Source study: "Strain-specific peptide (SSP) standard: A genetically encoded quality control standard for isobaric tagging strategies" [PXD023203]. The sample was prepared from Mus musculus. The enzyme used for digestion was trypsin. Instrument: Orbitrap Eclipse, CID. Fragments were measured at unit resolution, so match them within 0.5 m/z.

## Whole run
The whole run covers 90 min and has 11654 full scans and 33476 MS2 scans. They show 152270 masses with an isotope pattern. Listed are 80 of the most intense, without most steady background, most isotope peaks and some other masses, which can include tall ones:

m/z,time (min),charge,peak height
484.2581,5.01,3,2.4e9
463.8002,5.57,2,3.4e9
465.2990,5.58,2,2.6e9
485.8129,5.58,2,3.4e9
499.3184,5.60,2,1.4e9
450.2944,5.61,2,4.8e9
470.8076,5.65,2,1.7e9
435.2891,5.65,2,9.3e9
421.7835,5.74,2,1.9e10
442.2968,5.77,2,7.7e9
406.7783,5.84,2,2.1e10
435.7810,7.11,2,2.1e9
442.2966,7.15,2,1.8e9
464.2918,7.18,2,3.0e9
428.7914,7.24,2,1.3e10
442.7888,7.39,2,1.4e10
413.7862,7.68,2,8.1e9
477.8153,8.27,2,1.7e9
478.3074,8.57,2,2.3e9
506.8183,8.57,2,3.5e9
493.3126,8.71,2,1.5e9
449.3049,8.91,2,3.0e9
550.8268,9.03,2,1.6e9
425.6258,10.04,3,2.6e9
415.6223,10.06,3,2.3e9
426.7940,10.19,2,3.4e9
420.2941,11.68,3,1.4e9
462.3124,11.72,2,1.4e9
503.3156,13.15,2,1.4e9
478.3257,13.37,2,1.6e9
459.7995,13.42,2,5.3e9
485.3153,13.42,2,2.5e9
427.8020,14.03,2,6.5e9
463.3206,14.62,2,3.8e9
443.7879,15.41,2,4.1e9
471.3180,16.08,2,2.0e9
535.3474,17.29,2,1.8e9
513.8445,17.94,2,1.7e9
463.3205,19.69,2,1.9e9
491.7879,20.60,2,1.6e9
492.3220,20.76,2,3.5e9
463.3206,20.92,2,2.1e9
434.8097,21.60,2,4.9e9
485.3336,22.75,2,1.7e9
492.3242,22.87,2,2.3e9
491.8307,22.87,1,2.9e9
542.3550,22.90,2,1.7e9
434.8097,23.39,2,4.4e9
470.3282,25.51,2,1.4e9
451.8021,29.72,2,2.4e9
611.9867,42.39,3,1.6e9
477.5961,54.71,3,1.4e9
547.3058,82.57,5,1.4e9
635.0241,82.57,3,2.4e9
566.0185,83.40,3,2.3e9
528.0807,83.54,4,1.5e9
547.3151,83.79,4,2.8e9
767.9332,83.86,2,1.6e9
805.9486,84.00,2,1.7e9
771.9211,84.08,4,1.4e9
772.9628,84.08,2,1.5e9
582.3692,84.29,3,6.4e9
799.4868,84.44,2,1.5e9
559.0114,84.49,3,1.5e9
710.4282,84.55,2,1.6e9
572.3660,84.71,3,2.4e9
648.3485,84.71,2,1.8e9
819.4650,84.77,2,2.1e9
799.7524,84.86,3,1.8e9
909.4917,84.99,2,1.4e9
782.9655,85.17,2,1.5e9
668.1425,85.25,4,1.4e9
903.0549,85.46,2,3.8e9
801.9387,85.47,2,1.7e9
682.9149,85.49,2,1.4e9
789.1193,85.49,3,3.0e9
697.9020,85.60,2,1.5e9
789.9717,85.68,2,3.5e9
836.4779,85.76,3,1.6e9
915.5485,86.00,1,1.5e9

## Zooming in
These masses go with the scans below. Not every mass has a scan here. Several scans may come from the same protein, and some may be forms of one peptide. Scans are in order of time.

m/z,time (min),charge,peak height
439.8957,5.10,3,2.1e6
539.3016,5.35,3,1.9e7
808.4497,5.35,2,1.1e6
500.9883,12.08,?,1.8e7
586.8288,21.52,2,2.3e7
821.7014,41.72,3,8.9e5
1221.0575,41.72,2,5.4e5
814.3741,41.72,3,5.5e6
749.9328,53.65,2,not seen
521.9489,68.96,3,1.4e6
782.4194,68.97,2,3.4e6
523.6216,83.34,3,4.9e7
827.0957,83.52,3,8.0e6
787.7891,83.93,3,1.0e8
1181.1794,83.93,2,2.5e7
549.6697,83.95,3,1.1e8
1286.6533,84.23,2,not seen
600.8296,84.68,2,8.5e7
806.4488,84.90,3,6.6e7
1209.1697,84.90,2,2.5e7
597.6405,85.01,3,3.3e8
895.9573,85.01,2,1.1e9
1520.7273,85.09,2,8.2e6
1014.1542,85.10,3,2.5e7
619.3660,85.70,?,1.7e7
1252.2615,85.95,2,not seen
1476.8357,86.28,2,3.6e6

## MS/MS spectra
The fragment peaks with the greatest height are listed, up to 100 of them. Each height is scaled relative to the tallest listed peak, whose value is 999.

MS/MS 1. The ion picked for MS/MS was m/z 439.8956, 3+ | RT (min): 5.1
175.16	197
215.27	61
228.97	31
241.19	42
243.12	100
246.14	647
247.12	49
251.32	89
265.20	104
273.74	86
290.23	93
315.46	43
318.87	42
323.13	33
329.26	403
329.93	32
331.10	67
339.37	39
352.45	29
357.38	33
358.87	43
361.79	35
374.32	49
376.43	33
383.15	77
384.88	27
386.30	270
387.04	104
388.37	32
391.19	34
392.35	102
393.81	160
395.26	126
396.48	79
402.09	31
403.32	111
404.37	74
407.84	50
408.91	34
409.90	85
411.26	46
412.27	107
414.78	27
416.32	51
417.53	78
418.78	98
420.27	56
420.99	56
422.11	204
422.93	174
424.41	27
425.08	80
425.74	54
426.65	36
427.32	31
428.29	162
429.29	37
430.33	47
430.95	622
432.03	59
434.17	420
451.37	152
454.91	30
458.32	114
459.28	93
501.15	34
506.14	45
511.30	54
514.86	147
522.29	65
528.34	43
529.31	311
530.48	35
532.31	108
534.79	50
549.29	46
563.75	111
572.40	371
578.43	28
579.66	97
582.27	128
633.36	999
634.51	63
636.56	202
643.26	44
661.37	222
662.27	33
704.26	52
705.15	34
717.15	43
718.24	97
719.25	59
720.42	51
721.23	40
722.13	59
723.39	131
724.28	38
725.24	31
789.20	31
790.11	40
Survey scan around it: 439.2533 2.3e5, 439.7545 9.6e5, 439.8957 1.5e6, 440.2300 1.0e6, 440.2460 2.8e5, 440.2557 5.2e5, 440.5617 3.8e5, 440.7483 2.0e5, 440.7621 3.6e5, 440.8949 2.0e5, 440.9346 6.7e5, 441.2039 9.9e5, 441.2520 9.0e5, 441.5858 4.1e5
Ion assignments:
m/z 175.16: y1
m/z 265.20: b2²⁺
m/z 290.23: y2
m/z 329.26: b3²⁺
m/z 386.30: y6-H2O²⁺ or y3-NH3
m/z 392.35: b1
m/z 393.81: b4²⁺
m/z 395.26: y6²⁺
m/z 403.32: y3
m/z 434.17: precursor-H2O³⁺
m/z 458.32: b5²⁺
m/z 511.30: b2-H2O
m/z 514.86: b6²⁺
m/z 529.31: b2
m/z 530.48: b2 M+1
m/z 532.31: y4
m/z 572.40: b7²⁺
m/z 661.37: y5
m/z 662.27: y5 M+1
Proposed peptide: (+304.21)-SHQEELDR 0.99

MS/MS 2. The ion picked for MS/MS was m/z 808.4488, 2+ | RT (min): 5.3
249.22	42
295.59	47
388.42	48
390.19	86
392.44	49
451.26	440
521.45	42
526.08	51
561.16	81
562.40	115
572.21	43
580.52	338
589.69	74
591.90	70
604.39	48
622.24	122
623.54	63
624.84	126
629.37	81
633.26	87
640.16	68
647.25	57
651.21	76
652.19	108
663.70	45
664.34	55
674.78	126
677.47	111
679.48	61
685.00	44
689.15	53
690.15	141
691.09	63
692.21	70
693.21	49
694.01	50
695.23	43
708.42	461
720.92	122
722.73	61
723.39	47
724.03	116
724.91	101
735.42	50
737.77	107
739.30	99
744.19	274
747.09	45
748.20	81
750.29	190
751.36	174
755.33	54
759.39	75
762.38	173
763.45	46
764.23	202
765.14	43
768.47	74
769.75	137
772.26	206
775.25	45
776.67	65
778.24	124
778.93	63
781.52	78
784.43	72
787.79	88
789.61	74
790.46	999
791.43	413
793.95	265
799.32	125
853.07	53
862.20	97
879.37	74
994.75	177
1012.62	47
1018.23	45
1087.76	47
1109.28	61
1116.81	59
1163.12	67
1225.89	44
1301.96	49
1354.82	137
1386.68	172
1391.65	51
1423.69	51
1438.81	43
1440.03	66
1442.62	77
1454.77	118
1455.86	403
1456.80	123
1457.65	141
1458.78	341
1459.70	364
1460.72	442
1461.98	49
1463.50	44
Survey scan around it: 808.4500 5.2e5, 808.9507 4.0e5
Ion assignments:
m/z 604.39: y6-H2O
m/z 622.24: y6
m/z 737.77: b1
m/z 799.32: precursor-H2O²⁺
m/z 879.37: y8
m/z 994.75: b3
m/z 1225.89: b6
m/z 1354.82: b7
m/z 1423.69: b8-H2O
Proposed peptide: (+304.21)-K(+304.21)QESSGESR 0.90

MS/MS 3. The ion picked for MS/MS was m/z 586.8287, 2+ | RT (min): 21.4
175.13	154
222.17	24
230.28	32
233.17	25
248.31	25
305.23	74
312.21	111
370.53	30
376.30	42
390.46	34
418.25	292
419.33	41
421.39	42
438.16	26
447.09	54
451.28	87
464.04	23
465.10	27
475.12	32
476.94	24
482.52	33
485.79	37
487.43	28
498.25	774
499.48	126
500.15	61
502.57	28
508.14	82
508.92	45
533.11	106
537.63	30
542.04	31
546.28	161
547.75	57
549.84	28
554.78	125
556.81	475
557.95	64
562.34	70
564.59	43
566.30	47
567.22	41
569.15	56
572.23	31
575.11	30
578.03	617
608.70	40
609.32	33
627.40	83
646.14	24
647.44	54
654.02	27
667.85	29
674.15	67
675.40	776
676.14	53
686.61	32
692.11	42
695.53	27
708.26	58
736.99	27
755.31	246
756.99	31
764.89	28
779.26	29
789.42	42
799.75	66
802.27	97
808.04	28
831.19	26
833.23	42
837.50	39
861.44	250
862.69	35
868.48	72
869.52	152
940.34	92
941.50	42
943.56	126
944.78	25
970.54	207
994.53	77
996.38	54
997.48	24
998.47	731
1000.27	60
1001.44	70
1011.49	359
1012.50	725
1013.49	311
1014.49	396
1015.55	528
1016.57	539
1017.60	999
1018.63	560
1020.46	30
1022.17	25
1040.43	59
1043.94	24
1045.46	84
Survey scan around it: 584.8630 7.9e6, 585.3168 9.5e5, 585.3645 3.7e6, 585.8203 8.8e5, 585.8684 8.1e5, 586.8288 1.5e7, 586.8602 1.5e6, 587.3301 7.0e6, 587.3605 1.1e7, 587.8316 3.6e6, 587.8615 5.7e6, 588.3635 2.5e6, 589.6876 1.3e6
Ion assignments:
m/z 175.13: y1
m/z 418.25: b1
m/z 419.33: b1 M+1
m/z 498.25: y4
m/z 578.03: precursor-H2O²⁺
m/z 647.44: a3
m/z 675.40: b3
m/z 755.31: y6
m/z 941.50: b5
m/z 970.54: a6
m/z 998.47: b6
Proposed peptide: (+304.21)-LAWEHGR 0.60

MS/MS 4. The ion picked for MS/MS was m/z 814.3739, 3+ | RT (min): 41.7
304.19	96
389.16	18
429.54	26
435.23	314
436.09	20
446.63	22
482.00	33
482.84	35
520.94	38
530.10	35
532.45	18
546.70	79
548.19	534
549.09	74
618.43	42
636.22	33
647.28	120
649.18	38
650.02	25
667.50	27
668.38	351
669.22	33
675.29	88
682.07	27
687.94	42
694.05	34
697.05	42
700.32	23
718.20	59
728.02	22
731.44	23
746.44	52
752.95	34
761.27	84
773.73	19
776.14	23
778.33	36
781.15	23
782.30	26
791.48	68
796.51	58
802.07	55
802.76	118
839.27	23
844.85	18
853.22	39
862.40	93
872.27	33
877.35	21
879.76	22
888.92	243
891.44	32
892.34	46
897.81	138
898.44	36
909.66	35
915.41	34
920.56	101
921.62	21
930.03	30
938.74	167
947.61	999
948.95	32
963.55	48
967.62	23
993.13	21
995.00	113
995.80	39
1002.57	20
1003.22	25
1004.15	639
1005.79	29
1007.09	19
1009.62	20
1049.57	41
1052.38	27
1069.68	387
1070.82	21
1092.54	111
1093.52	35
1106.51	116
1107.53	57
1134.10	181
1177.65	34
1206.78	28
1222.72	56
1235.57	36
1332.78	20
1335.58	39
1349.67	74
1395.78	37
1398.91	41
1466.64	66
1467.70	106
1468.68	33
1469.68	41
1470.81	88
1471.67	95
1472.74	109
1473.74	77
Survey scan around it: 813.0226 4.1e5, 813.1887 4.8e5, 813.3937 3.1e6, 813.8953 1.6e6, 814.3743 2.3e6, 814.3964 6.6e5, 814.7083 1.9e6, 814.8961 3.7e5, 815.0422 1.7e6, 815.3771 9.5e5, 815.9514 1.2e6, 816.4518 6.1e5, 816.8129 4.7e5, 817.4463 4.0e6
Ion assignments:
m/z 304.19: y2
m/z 435.23: y3
m/z 436.09: y3 M+1
m/z 548.19: y4
m/z 549.09: y4 M+1
m/z 618.43: y11²⁺
m/z 647.28: y5
m/z 668.38: b9²⁺
m/z 675.29: y12²⁺
m/z 761.27: b11²⁺
m/z 862.40: b13²⁺
m/z 888.92: b14-H2O²⁺
m/z 897.81: b14²⁺
m/z 920.56: y8
m/z 921.62: y8 M+1
m/z 947.61: b15²⁺
m/z 963.55: b6
m/z 995.00: b16-H2O²⁺
m/z 1004.15: b16²⁺
m/z 1049.57: y9
m/z 1069.68: b17²⁺
m/z 1092.54: b7
m/z 1093.52: b7 M+1
m/z 1106.51: y10
m/z 1107.53: y10 M+1
m/z 1134.10: b18²⁺
m/z 1235.57: y11
m/z 1335.58: b9
m/z 1349.67: y12
Proposed peptide: (+304.21)-SEQDQAENEGEDSAVLMER 0.99

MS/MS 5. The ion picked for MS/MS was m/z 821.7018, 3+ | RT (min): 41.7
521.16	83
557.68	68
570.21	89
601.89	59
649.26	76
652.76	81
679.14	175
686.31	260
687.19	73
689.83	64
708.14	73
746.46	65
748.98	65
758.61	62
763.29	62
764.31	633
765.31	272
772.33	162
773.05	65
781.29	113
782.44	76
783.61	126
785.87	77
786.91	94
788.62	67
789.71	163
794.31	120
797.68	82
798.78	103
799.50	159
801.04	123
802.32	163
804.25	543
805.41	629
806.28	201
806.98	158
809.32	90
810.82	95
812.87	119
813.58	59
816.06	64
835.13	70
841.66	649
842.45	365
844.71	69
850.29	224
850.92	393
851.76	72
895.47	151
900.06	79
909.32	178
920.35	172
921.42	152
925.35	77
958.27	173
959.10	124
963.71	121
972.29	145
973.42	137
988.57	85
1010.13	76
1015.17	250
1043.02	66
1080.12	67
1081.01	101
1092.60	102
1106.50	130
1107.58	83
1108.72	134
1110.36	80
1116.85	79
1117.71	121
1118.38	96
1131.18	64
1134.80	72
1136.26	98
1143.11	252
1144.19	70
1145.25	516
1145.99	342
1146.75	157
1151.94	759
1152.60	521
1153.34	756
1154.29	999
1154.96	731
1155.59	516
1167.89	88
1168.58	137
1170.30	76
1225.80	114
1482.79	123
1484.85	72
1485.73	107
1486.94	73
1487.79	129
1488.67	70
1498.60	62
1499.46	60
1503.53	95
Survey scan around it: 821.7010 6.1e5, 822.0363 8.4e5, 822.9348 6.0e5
Compared with scan 4, the neutral mass is about 21.98 Da heavier. Recurring here: scan 4's b7, y8 and y10. Moved by the same mass, divided by the ion's charge: that scan's b9²⁺ to 679.14, b11²⁺ to 772.33, b15²⁺ to 958.27, b16²⁺ to 1015.17, b18²⁺ to 1145.25.
Ion assignments:
m/z 521.16: b2
m/z 649.26: b3
m/z 679.14: b9²⁺
m/z 686.31: y12²⁺
m/z 763.29: b11-H2O²⁺
m/z 764.31: b4
m/z 765.31: b4 M+1
m/z 772.33: b11²⁺
m/z 805.41: y7
m/z 806.28: y7 M+1
m/z 850.29: y15²⁺
m/z 909.32: b14²⁺
m/z 920.35: y8
m/z 958.27: b15²⁺
m/z 972.29: y17²⁺
m/z 1015.17: b16²⁺
m/z 1092.60: b7
m/z 1106.50: y10
m/z 1107.58: y10 M+1
m/z 1145.25: b18²⁺
Proposed peptide: (+304.21)-SEQDQAENEGEDSAVLMER and a sodium ion in place of a proton (+21.982 Da), position not fixed by the fragments 0.90

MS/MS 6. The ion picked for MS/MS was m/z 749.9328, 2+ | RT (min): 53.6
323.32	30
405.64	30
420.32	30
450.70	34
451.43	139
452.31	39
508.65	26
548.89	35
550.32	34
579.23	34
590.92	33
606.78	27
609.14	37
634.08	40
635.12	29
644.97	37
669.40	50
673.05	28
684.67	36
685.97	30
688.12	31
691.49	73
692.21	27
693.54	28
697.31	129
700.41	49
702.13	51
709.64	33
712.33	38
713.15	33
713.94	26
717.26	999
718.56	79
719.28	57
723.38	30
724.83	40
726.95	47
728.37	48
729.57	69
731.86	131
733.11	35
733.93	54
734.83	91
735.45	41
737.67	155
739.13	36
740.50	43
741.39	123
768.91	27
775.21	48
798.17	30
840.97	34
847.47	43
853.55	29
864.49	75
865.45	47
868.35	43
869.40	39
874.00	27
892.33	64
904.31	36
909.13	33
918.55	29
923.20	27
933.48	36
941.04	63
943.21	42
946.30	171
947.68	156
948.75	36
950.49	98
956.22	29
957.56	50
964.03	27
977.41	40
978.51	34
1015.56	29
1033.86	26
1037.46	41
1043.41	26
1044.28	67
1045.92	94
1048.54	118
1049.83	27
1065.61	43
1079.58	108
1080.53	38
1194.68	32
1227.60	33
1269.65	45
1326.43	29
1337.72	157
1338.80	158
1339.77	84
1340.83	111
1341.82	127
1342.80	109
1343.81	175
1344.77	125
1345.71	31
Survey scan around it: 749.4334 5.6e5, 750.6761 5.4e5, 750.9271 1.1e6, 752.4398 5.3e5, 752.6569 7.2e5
Ion assignments: none made
Proposed peptide: no reliable match

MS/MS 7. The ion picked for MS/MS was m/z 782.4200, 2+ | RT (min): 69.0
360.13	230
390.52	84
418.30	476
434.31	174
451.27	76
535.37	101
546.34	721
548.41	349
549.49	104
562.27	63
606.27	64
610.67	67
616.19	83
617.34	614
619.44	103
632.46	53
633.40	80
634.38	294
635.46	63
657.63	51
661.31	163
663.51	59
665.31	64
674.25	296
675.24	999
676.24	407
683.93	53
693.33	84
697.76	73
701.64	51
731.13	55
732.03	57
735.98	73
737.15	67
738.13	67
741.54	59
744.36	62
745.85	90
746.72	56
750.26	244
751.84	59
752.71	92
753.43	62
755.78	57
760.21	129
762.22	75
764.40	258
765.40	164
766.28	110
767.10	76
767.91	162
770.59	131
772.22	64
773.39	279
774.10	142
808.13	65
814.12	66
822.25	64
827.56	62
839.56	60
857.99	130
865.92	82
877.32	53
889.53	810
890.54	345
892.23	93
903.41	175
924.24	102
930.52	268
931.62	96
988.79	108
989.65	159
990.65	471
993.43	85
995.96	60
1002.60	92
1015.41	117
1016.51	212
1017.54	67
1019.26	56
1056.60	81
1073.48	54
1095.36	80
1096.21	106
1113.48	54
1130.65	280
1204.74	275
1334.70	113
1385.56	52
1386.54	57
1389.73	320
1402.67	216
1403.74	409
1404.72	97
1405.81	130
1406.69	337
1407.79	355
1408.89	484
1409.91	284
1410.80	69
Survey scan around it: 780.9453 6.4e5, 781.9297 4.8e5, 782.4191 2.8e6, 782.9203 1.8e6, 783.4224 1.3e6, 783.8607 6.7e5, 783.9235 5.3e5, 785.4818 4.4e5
Ion assignments:
m/z 360.13: y3
m/z 434.31: b1
m/z 548.41: b2
m/z 549.49: b2 M+1
m/z 562.27: y5
m/z 633.40: a3
m/z 661.31: b3
m/z 675.24: y6
m/z 676.24: y6 M+1
m/z 889.53: b5
m/z 890.54: b5 M+1
m/z 903.41: y8
m/z 1002.60: b6
m/z 1016.51: y9
m/z 1017.54: y9 M+1
m/z 1130.65: y10
m/z 1204.74: b8
m/z 1389.73: b10
Proposed peptide: (+304.21)-ENIIDLSN(+0.98)ANR 0.95

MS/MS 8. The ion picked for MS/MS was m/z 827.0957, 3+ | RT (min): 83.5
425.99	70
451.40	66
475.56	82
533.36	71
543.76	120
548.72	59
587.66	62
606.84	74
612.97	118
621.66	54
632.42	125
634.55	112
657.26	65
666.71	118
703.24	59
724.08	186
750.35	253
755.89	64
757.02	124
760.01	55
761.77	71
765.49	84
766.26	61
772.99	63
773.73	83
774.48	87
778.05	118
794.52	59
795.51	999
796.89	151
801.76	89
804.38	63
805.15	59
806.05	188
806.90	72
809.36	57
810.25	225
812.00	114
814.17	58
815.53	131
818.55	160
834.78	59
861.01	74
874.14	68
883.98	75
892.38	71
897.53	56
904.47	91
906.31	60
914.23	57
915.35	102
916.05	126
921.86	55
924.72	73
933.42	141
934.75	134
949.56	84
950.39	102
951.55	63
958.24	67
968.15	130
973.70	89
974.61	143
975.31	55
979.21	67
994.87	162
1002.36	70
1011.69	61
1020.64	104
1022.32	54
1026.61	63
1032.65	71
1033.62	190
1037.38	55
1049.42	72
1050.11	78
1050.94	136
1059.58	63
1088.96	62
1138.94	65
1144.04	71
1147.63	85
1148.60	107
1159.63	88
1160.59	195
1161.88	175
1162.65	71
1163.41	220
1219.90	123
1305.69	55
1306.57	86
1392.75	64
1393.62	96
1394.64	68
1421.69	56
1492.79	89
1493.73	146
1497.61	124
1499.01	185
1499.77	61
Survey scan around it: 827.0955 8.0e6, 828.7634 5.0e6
Ion assignments:
m/z 475.56: b5²⁺
m/z 533.36: y5
m/z 543.76: b6²⁺ or y16³⁺
m/z 632.42: y6
m/z 666.71: b9²⁺
m/z 724.08: b10²⁺
m/z 765.49: y15²⁺
m/z 773.73: b11²⁺
m/z 818.55: y8
m/z 933.42: y9
m/z 949.56: b5
m/z 973.70: b15²⁺
m/z 1032.65: y10
m/z 1147.63: y11
m/z 1305.69: y13
m/z 1392.75: y14
Proposed peptide: (+304.21)-NFHFVHSSADVDSVVSGTLR isolated at M+1 0.99

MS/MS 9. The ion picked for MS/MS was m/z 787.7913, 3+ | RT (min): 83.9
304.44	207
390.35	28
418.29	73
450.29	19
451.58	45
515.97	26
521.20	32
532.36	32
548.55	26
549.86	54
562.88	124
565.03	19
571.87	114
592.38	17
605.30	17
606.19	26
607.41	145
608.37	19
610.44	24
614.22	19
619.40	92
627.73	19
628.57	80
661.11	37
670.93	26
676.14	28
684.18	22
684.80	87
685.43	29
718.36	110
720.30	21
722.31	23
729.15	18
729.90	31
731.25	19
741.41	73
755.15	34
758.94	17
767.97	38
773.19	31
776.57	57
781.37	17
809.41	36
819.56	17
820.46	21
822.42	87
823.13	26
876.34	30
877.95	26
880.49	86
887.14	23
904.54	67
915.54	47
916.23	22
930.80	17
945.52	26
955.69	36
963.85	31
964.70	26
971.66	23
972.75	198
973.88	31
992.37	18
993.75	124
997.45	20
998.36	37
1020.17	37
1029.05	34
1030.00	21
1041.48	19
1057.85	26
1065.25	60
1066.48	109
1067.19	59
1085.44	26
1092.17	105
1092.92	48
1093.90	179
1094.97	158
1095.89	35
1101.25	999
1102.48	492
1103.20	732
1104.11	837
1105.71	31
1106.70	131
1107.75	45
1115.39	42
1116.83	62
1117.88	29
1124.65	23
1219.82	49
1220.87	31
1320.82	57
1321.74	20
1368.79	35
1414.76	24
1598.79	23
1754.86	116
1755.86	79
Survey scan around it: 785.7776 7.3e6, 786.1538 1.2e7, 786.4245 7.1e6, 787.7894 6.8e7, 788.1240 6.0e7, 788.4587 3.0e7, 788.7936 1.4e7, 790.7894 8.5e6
Ion assignments:
m/z 304.44: y2²⁺
m/z 390.35: a1
m/z 418.29: b1
m/z 532.36: b2
m/z 562.88: b7-H2O²⁺
m/z 571.87: b7²⁺
m/z 607.41: y2
m/z 608.37: y2 M+1
m/z 610.44: y8²⁺
m/z 619.40: b8-H2O²⁺
m/z 628.57: b8²⁺
m/z 661.11: y9²⁺
m/z 684.80: b9²⁺
m/z 718.36: b4
m/z 741.41: b10²⁺
m/z 767.97: b11-H2O²⁺
m/z 809.41: y4
m/z 820.46: b12²⁺
m/z 822.42: y11²⁺
m/z 880.49: y5
m/z 887.14: y12²⁺
m/z 904.54: b5
m/z 915.54: y13²⁺
m/z 972.75: y14²⁺
m/z 993.75: y6
m/z 1041.48: b6
m/z 1093.90: b14²⁺
m/z 1106.70: y7
m/z 1107.75: y7 M+1
m/z 1219.82: y8
m/z 1220.87: y8 M+1
m/z 1320.82: y9
m/z 1321.74: y9 M+1
m/z 1368.79: b9
m/z 1754.86: b13
m/z 1755.86: b13 M+1
Proposed peptide: (+304.21)-INGEWHTIILASDK(+304.21)R 0.99

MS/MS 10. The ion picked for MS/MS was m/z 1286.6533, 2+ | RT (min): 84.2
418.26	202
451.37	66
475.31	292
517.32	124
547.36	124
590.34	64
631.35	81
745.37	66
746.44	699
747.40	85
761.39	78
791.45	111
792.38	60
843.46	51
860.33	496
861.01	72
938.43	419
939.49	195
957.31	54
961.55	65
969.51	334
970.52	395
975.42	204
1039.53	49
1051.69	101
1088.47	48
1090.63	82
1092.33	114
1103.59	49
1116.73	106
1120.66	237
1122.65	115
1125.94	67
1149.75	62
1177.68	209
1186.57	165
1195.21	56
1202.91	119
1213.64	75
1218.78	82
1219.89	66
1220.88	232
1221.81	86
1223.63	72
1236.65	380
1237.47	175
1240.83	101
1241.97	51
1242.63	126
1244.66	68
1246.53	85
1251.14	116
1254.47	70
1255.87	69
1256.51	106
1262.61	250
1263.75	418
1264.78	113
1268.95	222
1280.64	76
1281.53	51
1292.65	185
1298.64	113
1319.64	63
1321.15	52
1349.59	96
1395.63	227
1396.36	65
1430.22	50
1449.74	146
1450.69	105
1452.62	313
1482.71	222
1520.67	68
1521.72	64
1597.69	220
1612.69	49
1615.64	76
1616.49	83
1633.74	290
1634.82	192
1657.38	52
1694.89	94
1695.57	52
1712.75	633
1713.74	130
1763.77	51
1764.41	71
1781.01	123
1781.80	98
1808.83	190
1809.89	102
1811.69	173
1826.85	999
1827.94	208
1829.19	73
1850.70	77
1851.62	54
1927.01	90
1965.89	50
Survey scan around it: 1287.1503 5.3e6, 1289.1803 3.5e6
Ion assignments:
m/z 418.26: y4 or b1
m/z 475.31: y5
m/z 517.32: b2
m/z 631.35: b3
m/z 746.44: b4
m/z 747.40: b4 M+1
m/z 791.45: y8
m/z 792.38: y8 M+1
m/z 843.46: b5-NH3
m/z 860.33: b5
m/z 938.43: y9
m/z 1103.59: b7-NH3
m/z 1120.66: b7
m/z 1122.65: y11
m/z 1149.75: a8
m/z 1177.68: b8
m/z 1223.63: y12
m/z 1262.61: y13-H2O
m/z 1280.64: y13
m/z 1281.53: y13 M+1
m/z 1292.65: b9
m/z 1349.59: b10
m/z 1395.63: y14
m/z 1452.62: y15
m/z 1521.72: b12
m/z 1597.69: y16-H2O
m/z 1615.64: y16
m/z 1616.49: y16 M+1
m/z 1694.89: y17-H2O
m/z 1712.75: y17
m/z 1713.74: y17 M+1
m/z 1763.77: b14-H2O
m/z 1808.83: y18-H2O
m/z 1809.89: y18-H2O M+1
m/z 1826.85: y18
m/z 1827.94: y18 M+1
m/z 1965.89: b16-H2O
Proposed peptide: (+304.21)-IVNDNPYGN(+0.98)GTAIFTTNGATAR 0.99

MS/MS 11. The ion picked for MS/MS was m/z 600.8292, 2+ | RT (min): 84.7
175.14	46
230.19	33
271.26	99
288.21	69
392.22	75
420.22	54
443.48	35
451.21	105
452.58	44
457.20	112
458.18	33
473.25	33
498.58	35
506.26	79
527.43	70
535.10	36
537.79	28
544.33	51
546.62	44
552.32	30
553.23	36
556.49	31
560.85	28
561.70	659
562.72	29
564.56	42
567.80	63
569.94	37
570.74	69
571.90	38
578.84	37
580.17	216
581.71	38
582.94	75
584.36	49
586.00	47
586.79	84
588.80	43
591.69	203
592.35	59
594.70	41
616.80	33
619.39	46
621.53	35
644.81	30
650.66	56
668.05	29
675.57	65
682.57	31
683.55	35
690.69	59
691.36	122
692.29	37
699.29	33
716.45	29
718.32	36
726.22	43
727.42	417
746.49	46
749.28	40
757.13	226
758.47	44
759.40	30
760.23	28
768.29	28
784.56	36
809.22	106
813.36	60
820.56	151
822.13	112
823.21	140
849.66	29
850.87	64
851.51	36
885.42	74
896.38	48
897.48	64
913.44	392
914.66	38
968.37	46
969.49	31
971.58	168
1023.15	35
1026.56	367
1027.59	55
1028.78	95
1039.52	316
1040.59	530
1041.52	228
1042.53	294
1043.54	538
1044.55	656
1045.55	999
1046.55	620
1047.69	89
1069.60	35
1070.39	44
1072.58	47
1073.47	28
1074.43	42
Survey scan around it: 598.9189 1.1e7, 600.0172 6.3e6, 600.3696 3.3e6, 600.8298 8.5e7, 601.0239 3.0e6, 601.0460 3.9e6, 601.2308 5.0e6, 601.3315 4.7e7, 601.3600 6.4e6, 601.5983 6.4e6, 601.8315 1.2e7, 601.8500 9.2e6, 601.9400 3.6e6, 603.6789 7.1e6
Ion assignments:
m/z 175.14: y1
m/z 271.26: y2-NH3
m/z 288.21: y2
m/z 392.22: b1
m/z 457.20: y3-NH3
m/z 458.18: y3-NH3 M+1
m/z 552.32: a3
m/z 580.17: b3
m/z 591.69: precursor-H2O²⁺
m/z 727.42: b4
m/z 809.22: y6
m/z 913.44: b5
m/z 1026.56: b6
m/z 1027.59: b6 M+1
Proposed peptide: (+304.21)-SGMFWLR 0.50

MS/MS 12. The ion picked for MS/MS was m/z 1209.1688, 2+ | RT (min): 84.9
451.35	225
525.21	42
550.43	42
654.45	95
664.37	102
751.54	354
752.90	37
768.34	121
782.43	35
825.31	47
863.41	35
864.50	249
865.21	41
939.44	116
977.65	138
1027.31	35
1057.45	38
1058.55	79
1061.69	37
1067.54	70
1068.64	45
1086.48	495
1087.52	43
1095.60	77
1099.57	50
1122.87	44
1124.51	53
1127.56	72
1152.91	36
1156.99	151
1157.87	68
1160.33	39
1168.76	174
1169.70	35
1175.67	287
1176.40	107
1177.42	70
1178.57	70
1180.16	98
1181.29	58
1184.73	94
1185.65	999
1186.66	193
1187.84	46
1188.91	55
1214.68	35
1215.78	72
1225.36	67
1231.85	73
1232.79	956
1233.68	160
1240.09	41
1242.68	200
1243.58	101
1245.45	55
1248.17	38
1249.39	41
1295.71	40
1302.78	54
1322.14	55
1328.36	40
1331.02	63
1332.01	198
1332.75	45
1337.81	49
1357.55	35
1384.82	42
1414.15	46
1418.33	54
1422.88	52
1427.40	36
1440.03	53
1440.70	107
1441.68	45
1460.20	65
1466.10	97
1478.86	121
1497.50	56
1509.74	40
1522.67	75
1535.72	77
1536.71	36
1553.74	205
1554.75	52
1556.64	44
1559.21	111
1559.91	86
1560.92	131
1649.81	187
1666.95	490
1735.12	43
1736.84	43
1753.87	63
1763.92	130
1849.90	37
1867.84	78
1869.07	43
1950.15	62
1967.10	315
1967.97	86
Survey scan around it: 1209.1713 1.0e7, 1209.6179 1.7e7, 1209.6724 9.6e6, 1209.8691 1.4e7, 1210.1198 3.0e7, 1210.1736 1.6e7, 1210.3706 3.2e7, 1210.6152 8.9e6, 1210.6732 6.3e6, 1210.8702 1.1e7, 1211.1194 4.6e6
Ion assignments:
m/z 451.35: y1
m/z 525.21: b2
m/z 550.43: y2
m/z 654.45: b3
m/z 664.37: y3
m/z 751.54: y4
m/z 768.34: b4
m/z 825.31: b5
m/z 864.50: y5
m/z 939.44: b6
m/z 977.65: y6
m/z 1058.55: a7
m/z 1061.69: y7-NH3
m/z 1086.48: b7
m/z 1087.52: b7 M+1
m/z 1175.67: y8
m/z 1185.65: b8
m/z 1186.66: b8 M+1
m/z 1215.78: y9-NH3
m/z 1232.79: y9
m/z 1233.68: y9 M+1
m/z 1242.68: b9
m/z 1243.58: b9 M+1
m/z 1332.01: y10
m/z 1440.70: b11
m/z 1441.68: b11 M+1
m/z 1478.86: y11
m/z 1535.72: b12-H2O
m/z 1553.74: b12
m/z 1554.75: b12 M+1
m/z 1649.81: b13-NH3 or y13
m/z 1666.95: b13
m/z 1736.84: b14-NH3
m/z 1753.87: b14
m/z 1763.92: y14
m/z 1849.90: b15-H2O
m/z 1867.84: b15
m/z 1967.10: b16
m/z 1967.97: b16 M+1
Proposed peptide: (+304.21)-GYENGNFVGPTIISNVK(+304.21) 0.99

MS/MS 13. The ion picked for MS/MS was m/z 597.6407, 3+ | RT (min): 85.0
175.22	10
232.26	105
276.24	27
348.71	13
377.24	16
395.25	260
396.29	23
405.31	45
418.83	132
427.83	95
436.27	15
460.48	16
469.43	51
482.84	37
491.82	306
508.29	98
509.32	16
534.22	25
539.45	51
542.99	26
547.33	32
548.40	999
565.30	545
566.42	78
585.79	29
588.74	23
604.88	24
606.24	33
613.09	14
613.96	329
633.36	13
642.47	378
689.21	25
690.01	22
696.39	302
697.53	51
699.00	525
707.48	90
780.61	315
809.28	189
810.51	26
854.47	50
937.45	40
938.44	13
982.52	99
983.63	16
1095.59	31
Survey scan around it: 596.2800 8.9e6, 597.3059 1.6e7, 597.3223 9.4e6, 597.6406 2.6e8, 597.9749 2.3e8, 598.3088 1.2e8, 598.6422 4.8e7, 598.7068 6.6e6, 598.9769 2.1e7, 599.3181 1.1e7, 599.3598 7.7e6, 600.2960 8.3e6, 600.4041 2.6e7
Ion assignments:
m/z 232.26: y2
m/z 377.24: y3-H2O
m/z 395.25: y3
m/z 396.29: y3 M+1
m/z 405.31: y7²⁺
m/z 427.83: b5²⁺
m/z 469.43: y8²⁺
m/z 482.84: b6-H2O²⁺
m/z 491.82: b6²⁺
m/z 508.29: y4
m/z 509.32: y4 M+1
m/z 539.45: b7-H2O²⁺
m/z 542.99: y9²⁺
m/z 547.33: y5-H2O
m/z 548.40: b7²⁺
m/z 565.30: y5
m/z 566.42: y5 M+1
m/z 604.88: b8-H2O²⁺
m/z 606.24: b3
m/z 613.96: b8²⁺
m/z 642.47: b9²⁺
m/z 696.39: y6
m/z 697.53: y6 M+1
m/z 699.00: b10²⁺
m/z 707.48: b4
m/z 780.61: b11²⁺
m/z 809.28: b12²⁺ or y7
m/z 854.47: b5
m/z 937.45: y8
m/z 938.44: y8 M+1
m/z 982.52: b6
m/z 983.63: b6 M+1
m/z 1095.59: b7
Proposed peptide: (+304.21)-DGETFQLMGLYGR 0.99

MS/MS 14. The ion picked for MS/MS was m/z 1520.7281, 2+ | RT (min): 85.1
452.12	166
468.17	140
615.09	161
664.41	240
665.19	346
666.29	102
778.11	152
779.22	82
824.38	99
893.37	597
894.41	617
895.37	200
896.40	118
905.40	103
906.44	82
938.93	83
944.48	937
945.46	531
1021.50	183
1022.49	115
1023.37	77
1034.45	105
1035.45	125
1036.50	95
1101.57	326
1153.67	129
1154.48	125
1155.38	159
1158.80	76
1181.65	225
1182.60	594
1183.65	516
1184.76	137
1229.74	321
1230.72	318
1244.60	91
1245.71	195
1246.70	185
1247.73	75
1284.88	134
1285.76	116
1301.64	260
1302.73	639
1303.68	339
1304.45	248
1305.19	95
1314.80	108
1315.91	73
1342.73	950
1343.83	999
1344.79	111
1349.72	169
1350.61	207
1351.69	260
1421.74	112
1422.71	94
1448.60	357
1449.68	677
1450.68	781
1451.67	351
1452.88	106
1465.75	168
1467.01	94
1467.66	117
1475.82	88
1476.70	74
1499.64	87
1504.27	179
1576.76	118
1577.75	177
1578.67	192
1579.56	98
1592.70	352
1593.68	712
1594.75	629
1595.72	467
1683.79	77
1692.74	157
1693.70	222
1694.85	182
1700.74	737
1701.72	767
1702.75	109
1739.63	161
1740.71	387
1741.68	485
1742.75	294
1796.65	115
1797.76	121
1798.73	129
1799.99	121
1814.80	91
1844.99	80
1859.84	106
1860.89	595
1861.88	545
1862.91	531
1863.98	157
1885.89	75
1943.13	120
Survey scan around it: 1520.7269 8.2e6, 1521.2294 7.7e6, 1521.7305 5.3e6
Ion assignments:
m/z 452.12: y3
m/z 468.17: b1
m/z 615.09: b2
m/z 664.41: y5
m/z 778.11: b3
m/z 779.22: b3 M+1
m/z 893.37: b4
m/z 905.40: y7
m/z 1021.50: b5
m/z 1022.49: b5 M+1
m/z 1034.45: y8
m/z 1181.65: b6
m/z 1244.60: y10
m/z 1301.64: y11
m/z 1349.72: b8
m/z 1448.60: b9
m/z 1576.76: b11
m/z 1592.70: y14
m/z 1739.63: b12
m/z 1796.65: b13
m/z 1797.76: b13 M+1
m/z 1859.84: y17
Proposed peptide: (+304.21)-YFYDQC(+57.02)PAVAGYGPIEQLPDYNR 0.90

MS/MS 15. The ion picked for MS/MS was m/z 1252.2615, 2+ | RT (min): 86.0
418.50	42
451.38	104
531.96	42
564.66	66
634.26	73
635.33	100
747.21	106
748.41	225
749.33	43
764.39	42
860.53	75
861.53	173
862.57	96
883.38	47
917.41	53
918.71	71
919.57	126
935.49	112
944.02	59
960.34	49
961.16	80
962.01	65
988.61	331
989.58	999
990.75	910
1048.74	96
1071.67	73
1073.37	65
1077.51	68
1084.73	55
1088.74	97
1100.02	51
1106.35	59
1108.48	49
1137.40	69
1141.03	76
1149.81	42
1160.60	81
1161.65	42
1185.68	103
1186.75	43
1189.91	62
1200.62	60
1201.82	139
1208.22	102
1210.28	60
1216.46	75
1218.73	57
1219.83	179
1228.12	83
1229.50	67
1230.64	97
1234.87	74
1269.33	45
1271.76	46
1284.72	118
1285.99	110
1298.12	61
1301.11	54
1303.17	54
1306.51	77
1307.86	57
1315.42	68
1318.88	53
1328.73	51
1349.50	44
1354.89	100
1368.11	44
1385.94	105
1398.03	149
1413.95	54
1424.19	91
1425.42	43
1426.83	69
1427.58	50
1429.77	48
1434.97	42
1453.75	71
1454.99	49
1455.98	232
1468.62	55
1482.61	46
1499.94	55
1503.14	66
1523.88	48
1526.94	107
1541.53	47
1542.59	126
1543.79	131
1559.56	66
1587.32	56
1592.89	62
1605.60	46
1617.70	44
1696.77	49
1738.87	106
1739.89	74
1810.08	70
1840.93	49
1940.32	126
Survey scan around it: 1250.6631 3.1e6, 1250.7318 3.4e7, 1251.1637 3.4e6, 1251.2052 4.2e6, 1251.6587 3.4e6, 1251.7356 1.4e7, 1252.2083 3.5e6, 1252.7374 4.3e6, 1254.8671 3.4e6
Ion assignments:
m/z 418.50: b1
m/z 451.38: y1
m/z 564.66: y2
m/z 918.71: b5-NH3
m/z 935.49: b5
m/z 961.16: y14-H2O²⁺
m/z 1048.74: b6
m/z 1088.74: y7-H2O
m/z 1185.68: b7
m/z 1186.75: b7 M+1
m/z 1201.82: y8-H2O
m/z 1219.83: y8
m/z 1284.72: b8
m/z 1318.88: y9
m/z 1398.03: b9
m/z 1455.98: y10
m/z 1526.94: b10
m/z 1940.32: b14
Proposed peptide: (+304.21)-LFLEQIHVLENSLVLK(+304.21) 0.99

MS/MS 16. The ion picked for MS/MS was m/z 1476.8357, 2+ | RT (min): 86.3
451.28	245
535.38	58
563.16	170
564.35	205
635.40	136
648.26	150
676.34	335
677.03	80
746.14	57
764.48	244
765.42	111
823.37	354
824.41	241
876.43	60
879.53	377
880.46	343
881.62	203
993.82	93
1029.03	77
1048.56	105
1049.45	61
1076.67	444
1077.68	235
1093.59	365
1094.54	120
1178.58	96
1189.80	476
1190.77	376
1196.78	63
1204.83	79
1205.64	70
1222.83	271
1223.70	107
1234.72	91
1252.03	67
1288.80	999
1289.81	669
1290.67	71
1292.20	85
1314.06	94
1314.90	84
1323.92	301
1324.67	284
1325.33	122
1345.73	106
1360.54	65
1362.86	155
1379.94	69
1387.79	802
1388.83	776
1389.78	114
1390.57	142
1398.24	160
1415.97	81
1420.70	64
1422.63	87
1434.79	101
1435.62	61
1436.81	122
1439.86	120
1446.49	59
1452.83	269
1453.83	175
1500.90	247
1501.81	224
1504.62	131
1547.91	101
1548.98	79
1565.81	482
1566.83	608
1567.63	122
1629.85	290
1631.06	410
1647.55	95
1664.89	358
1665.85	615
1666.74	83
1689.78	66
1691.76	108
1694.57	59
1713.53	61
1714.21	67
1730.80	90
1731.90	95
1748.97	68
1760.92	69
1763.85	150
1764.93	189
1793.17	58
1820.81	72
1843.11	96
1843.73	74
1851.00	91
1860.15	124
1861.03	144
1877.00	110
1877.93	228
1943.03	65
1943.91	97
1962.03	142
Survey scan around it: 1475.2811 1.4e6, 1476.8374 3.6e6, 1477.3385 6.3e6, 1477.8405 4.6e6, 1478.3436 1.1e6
Ion assignments:
m/z 451.28: y1
m/z 535.38: a2
m/z 563.16: b2
m/z 564.35: y2
m/z 635.40: y3
m/z 648.26: a3
m/z 676.34: b3
m/z 764.48: y4
m/z 765.42: y4 M+1
m/z 823.37: b4
m/z 824.41: b4 M+1
m/z 879.53: y5
m/z 1048.56: a7
m/z 1076.67: b7
m/z 1077.68: b7 M+1
m/z 1093.59: y7
m/z 1094.54: y7 M+1
m/z 1189.80: b8
m/z 1190.77: b8 M+1
m/z 1222.83: y8
m/z 1223.70: y8 M+1
m/z 1288.80: b9
m/z 1289.81: b9 M+1
m/z 1323.92: y9
m/z 1387.79: b10
m/z 1388.83: b10 M+1
m/z 1434.79: y10-H2O
m/z 1435.62: y10-H2O M+1
m/z 1452.83: y10
m/z 1453.83: y10 M+1
m/z 1500.90: b11
m/z 1501.81: b11 M+1
m/z 1565.81: y11
m/z 1629.85: b12
m/z 1664.89: y12
m/z 1763.85: y13
m/z 1764.93: y13 M+1
m/z 1877.00: y14
m/z 1943.03: b15-H2O
m/z 1943.91: b15-H2O M+1
Proposed peptide: (+304.21)-EEIFGPVLVVLETETLDEAIK(+304.21) 0.99

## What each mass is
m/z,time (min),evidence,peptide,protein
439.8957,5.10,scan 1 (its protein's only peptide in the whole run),(+304.21)-SHQEELDR,Fkbp15 (rests on one peptide)
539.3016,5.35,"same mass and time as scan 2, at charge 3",(+304.21)-K(+304.21)QESSGESR,Eif3c
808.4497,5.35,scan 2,(+304.21)-K(+304.21)QESSGESR,Eif3c
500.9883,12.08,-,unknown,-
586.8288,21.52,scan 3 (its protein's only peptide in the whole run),(+304.21)-LAWEHGR (uncertain),"Dock3, if the peptide is right (rests on one peptide)"
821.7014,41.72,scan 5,(+304.21)-SEQDQAENEGEDSAVLMER + a sodium ion in place of a proton (+21.982 Da) (site open),Eif3c
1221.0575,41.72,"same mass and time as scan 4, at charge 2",(+304.21)-SEQDQAENEGEDSAVLMER,Eif3c
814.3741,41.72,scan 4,(+304.21)-SEQDQAENEGEDSAVLMER,Eif3c
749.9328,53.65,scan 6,unknown,-
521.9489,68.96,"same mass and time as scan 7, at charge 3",(+304.21)-ENIIDLSN(+0.98)ANR,Mup11 (or a close relative)
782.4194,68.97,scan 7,(+304.21)-ENIIDLSN(+0.98)ANR,Mup11 (or a close relative)
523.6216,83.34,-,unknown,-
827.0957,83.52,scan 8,(+304.21)-NFHFVHSSADVDSVVSGTLR isolated at M+1,Aldh4a1
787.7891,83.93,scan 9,(+304.21)-INGEWHTIILASDK(+304.21)R,Mup11 (or a close relative)
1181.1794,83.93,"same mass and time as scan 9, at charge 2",(+304.21)-INGEWHTIILASDK(+304.21)R,Mup11 (or a close relative)
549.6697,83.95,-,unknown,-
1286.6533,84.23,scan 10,(+304.21)-IVNDNPYGN(+0.98)GTAIFTTNGATAR,Aldh6a1
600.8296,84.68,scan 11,(+304.21)-SGMFWLR (only a guess),"Uqcrc1, if the peptide is right"
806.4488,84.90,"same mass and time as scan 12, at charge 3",(+304.21)-GYENGNFVGPTIISNVK(+304.21),Aldh6a1
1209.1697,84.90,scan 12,(+304.21)-GYENGNFVGPTIISNVK(+304.21),Aldh6a1
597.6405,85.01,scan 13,(+304.21)-DGETFQLMGLYGR,Mup11 (or a close relative)
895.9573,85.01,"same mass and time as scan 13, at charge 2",(+304.21)-DGETFQLMGLYGR,Mup11 (or a close relative)
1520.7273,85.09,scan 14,(+304.21)-YFYDQC(+57.02)PAVAGYGPIEQLPDYNR,Uqcrc1
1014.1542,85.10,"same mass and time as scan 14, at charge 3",(+304.21)-YFYDQC(+57.02)PAVAGYGPIEQLPDYNR,Uqcrc1
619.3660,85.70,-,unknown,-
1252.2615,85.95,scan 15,(+304.21)-LFLEQIHVLENSLVLK(+304.21),Mup11 (or a close relative)
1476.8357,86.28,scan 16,(+304.21)-EEIFGPVLVVLETETLDEAIK(+304.21),Aldh6a1

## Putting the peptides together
- Scans 2, 4 and 5: 2 peptides of Eukaryotic translation initiation factor 3 subunit C (Eif3c, Q8R1B4). These scans cover residues 200-208 and 530-548 of its 911 residues.
- Scans 7, 9, 13 and 15: 4 peptides of Major urinary protein 11 (Mup11, P04938). These scans cover residues 34-48, 59-74, 129-141 and 165-175 of its 181 residues. Each could also come from a close relative.
- Scans 10, 12 and 16: 3 peptides of Methylmalonate-semialdehyde/malonate-semialdehyde dehydrogenase [acylating], mitochondrial (Aldh6a1, Q9EQ20). These scans cover residues 392-408 and 416-458 of its 535 residues.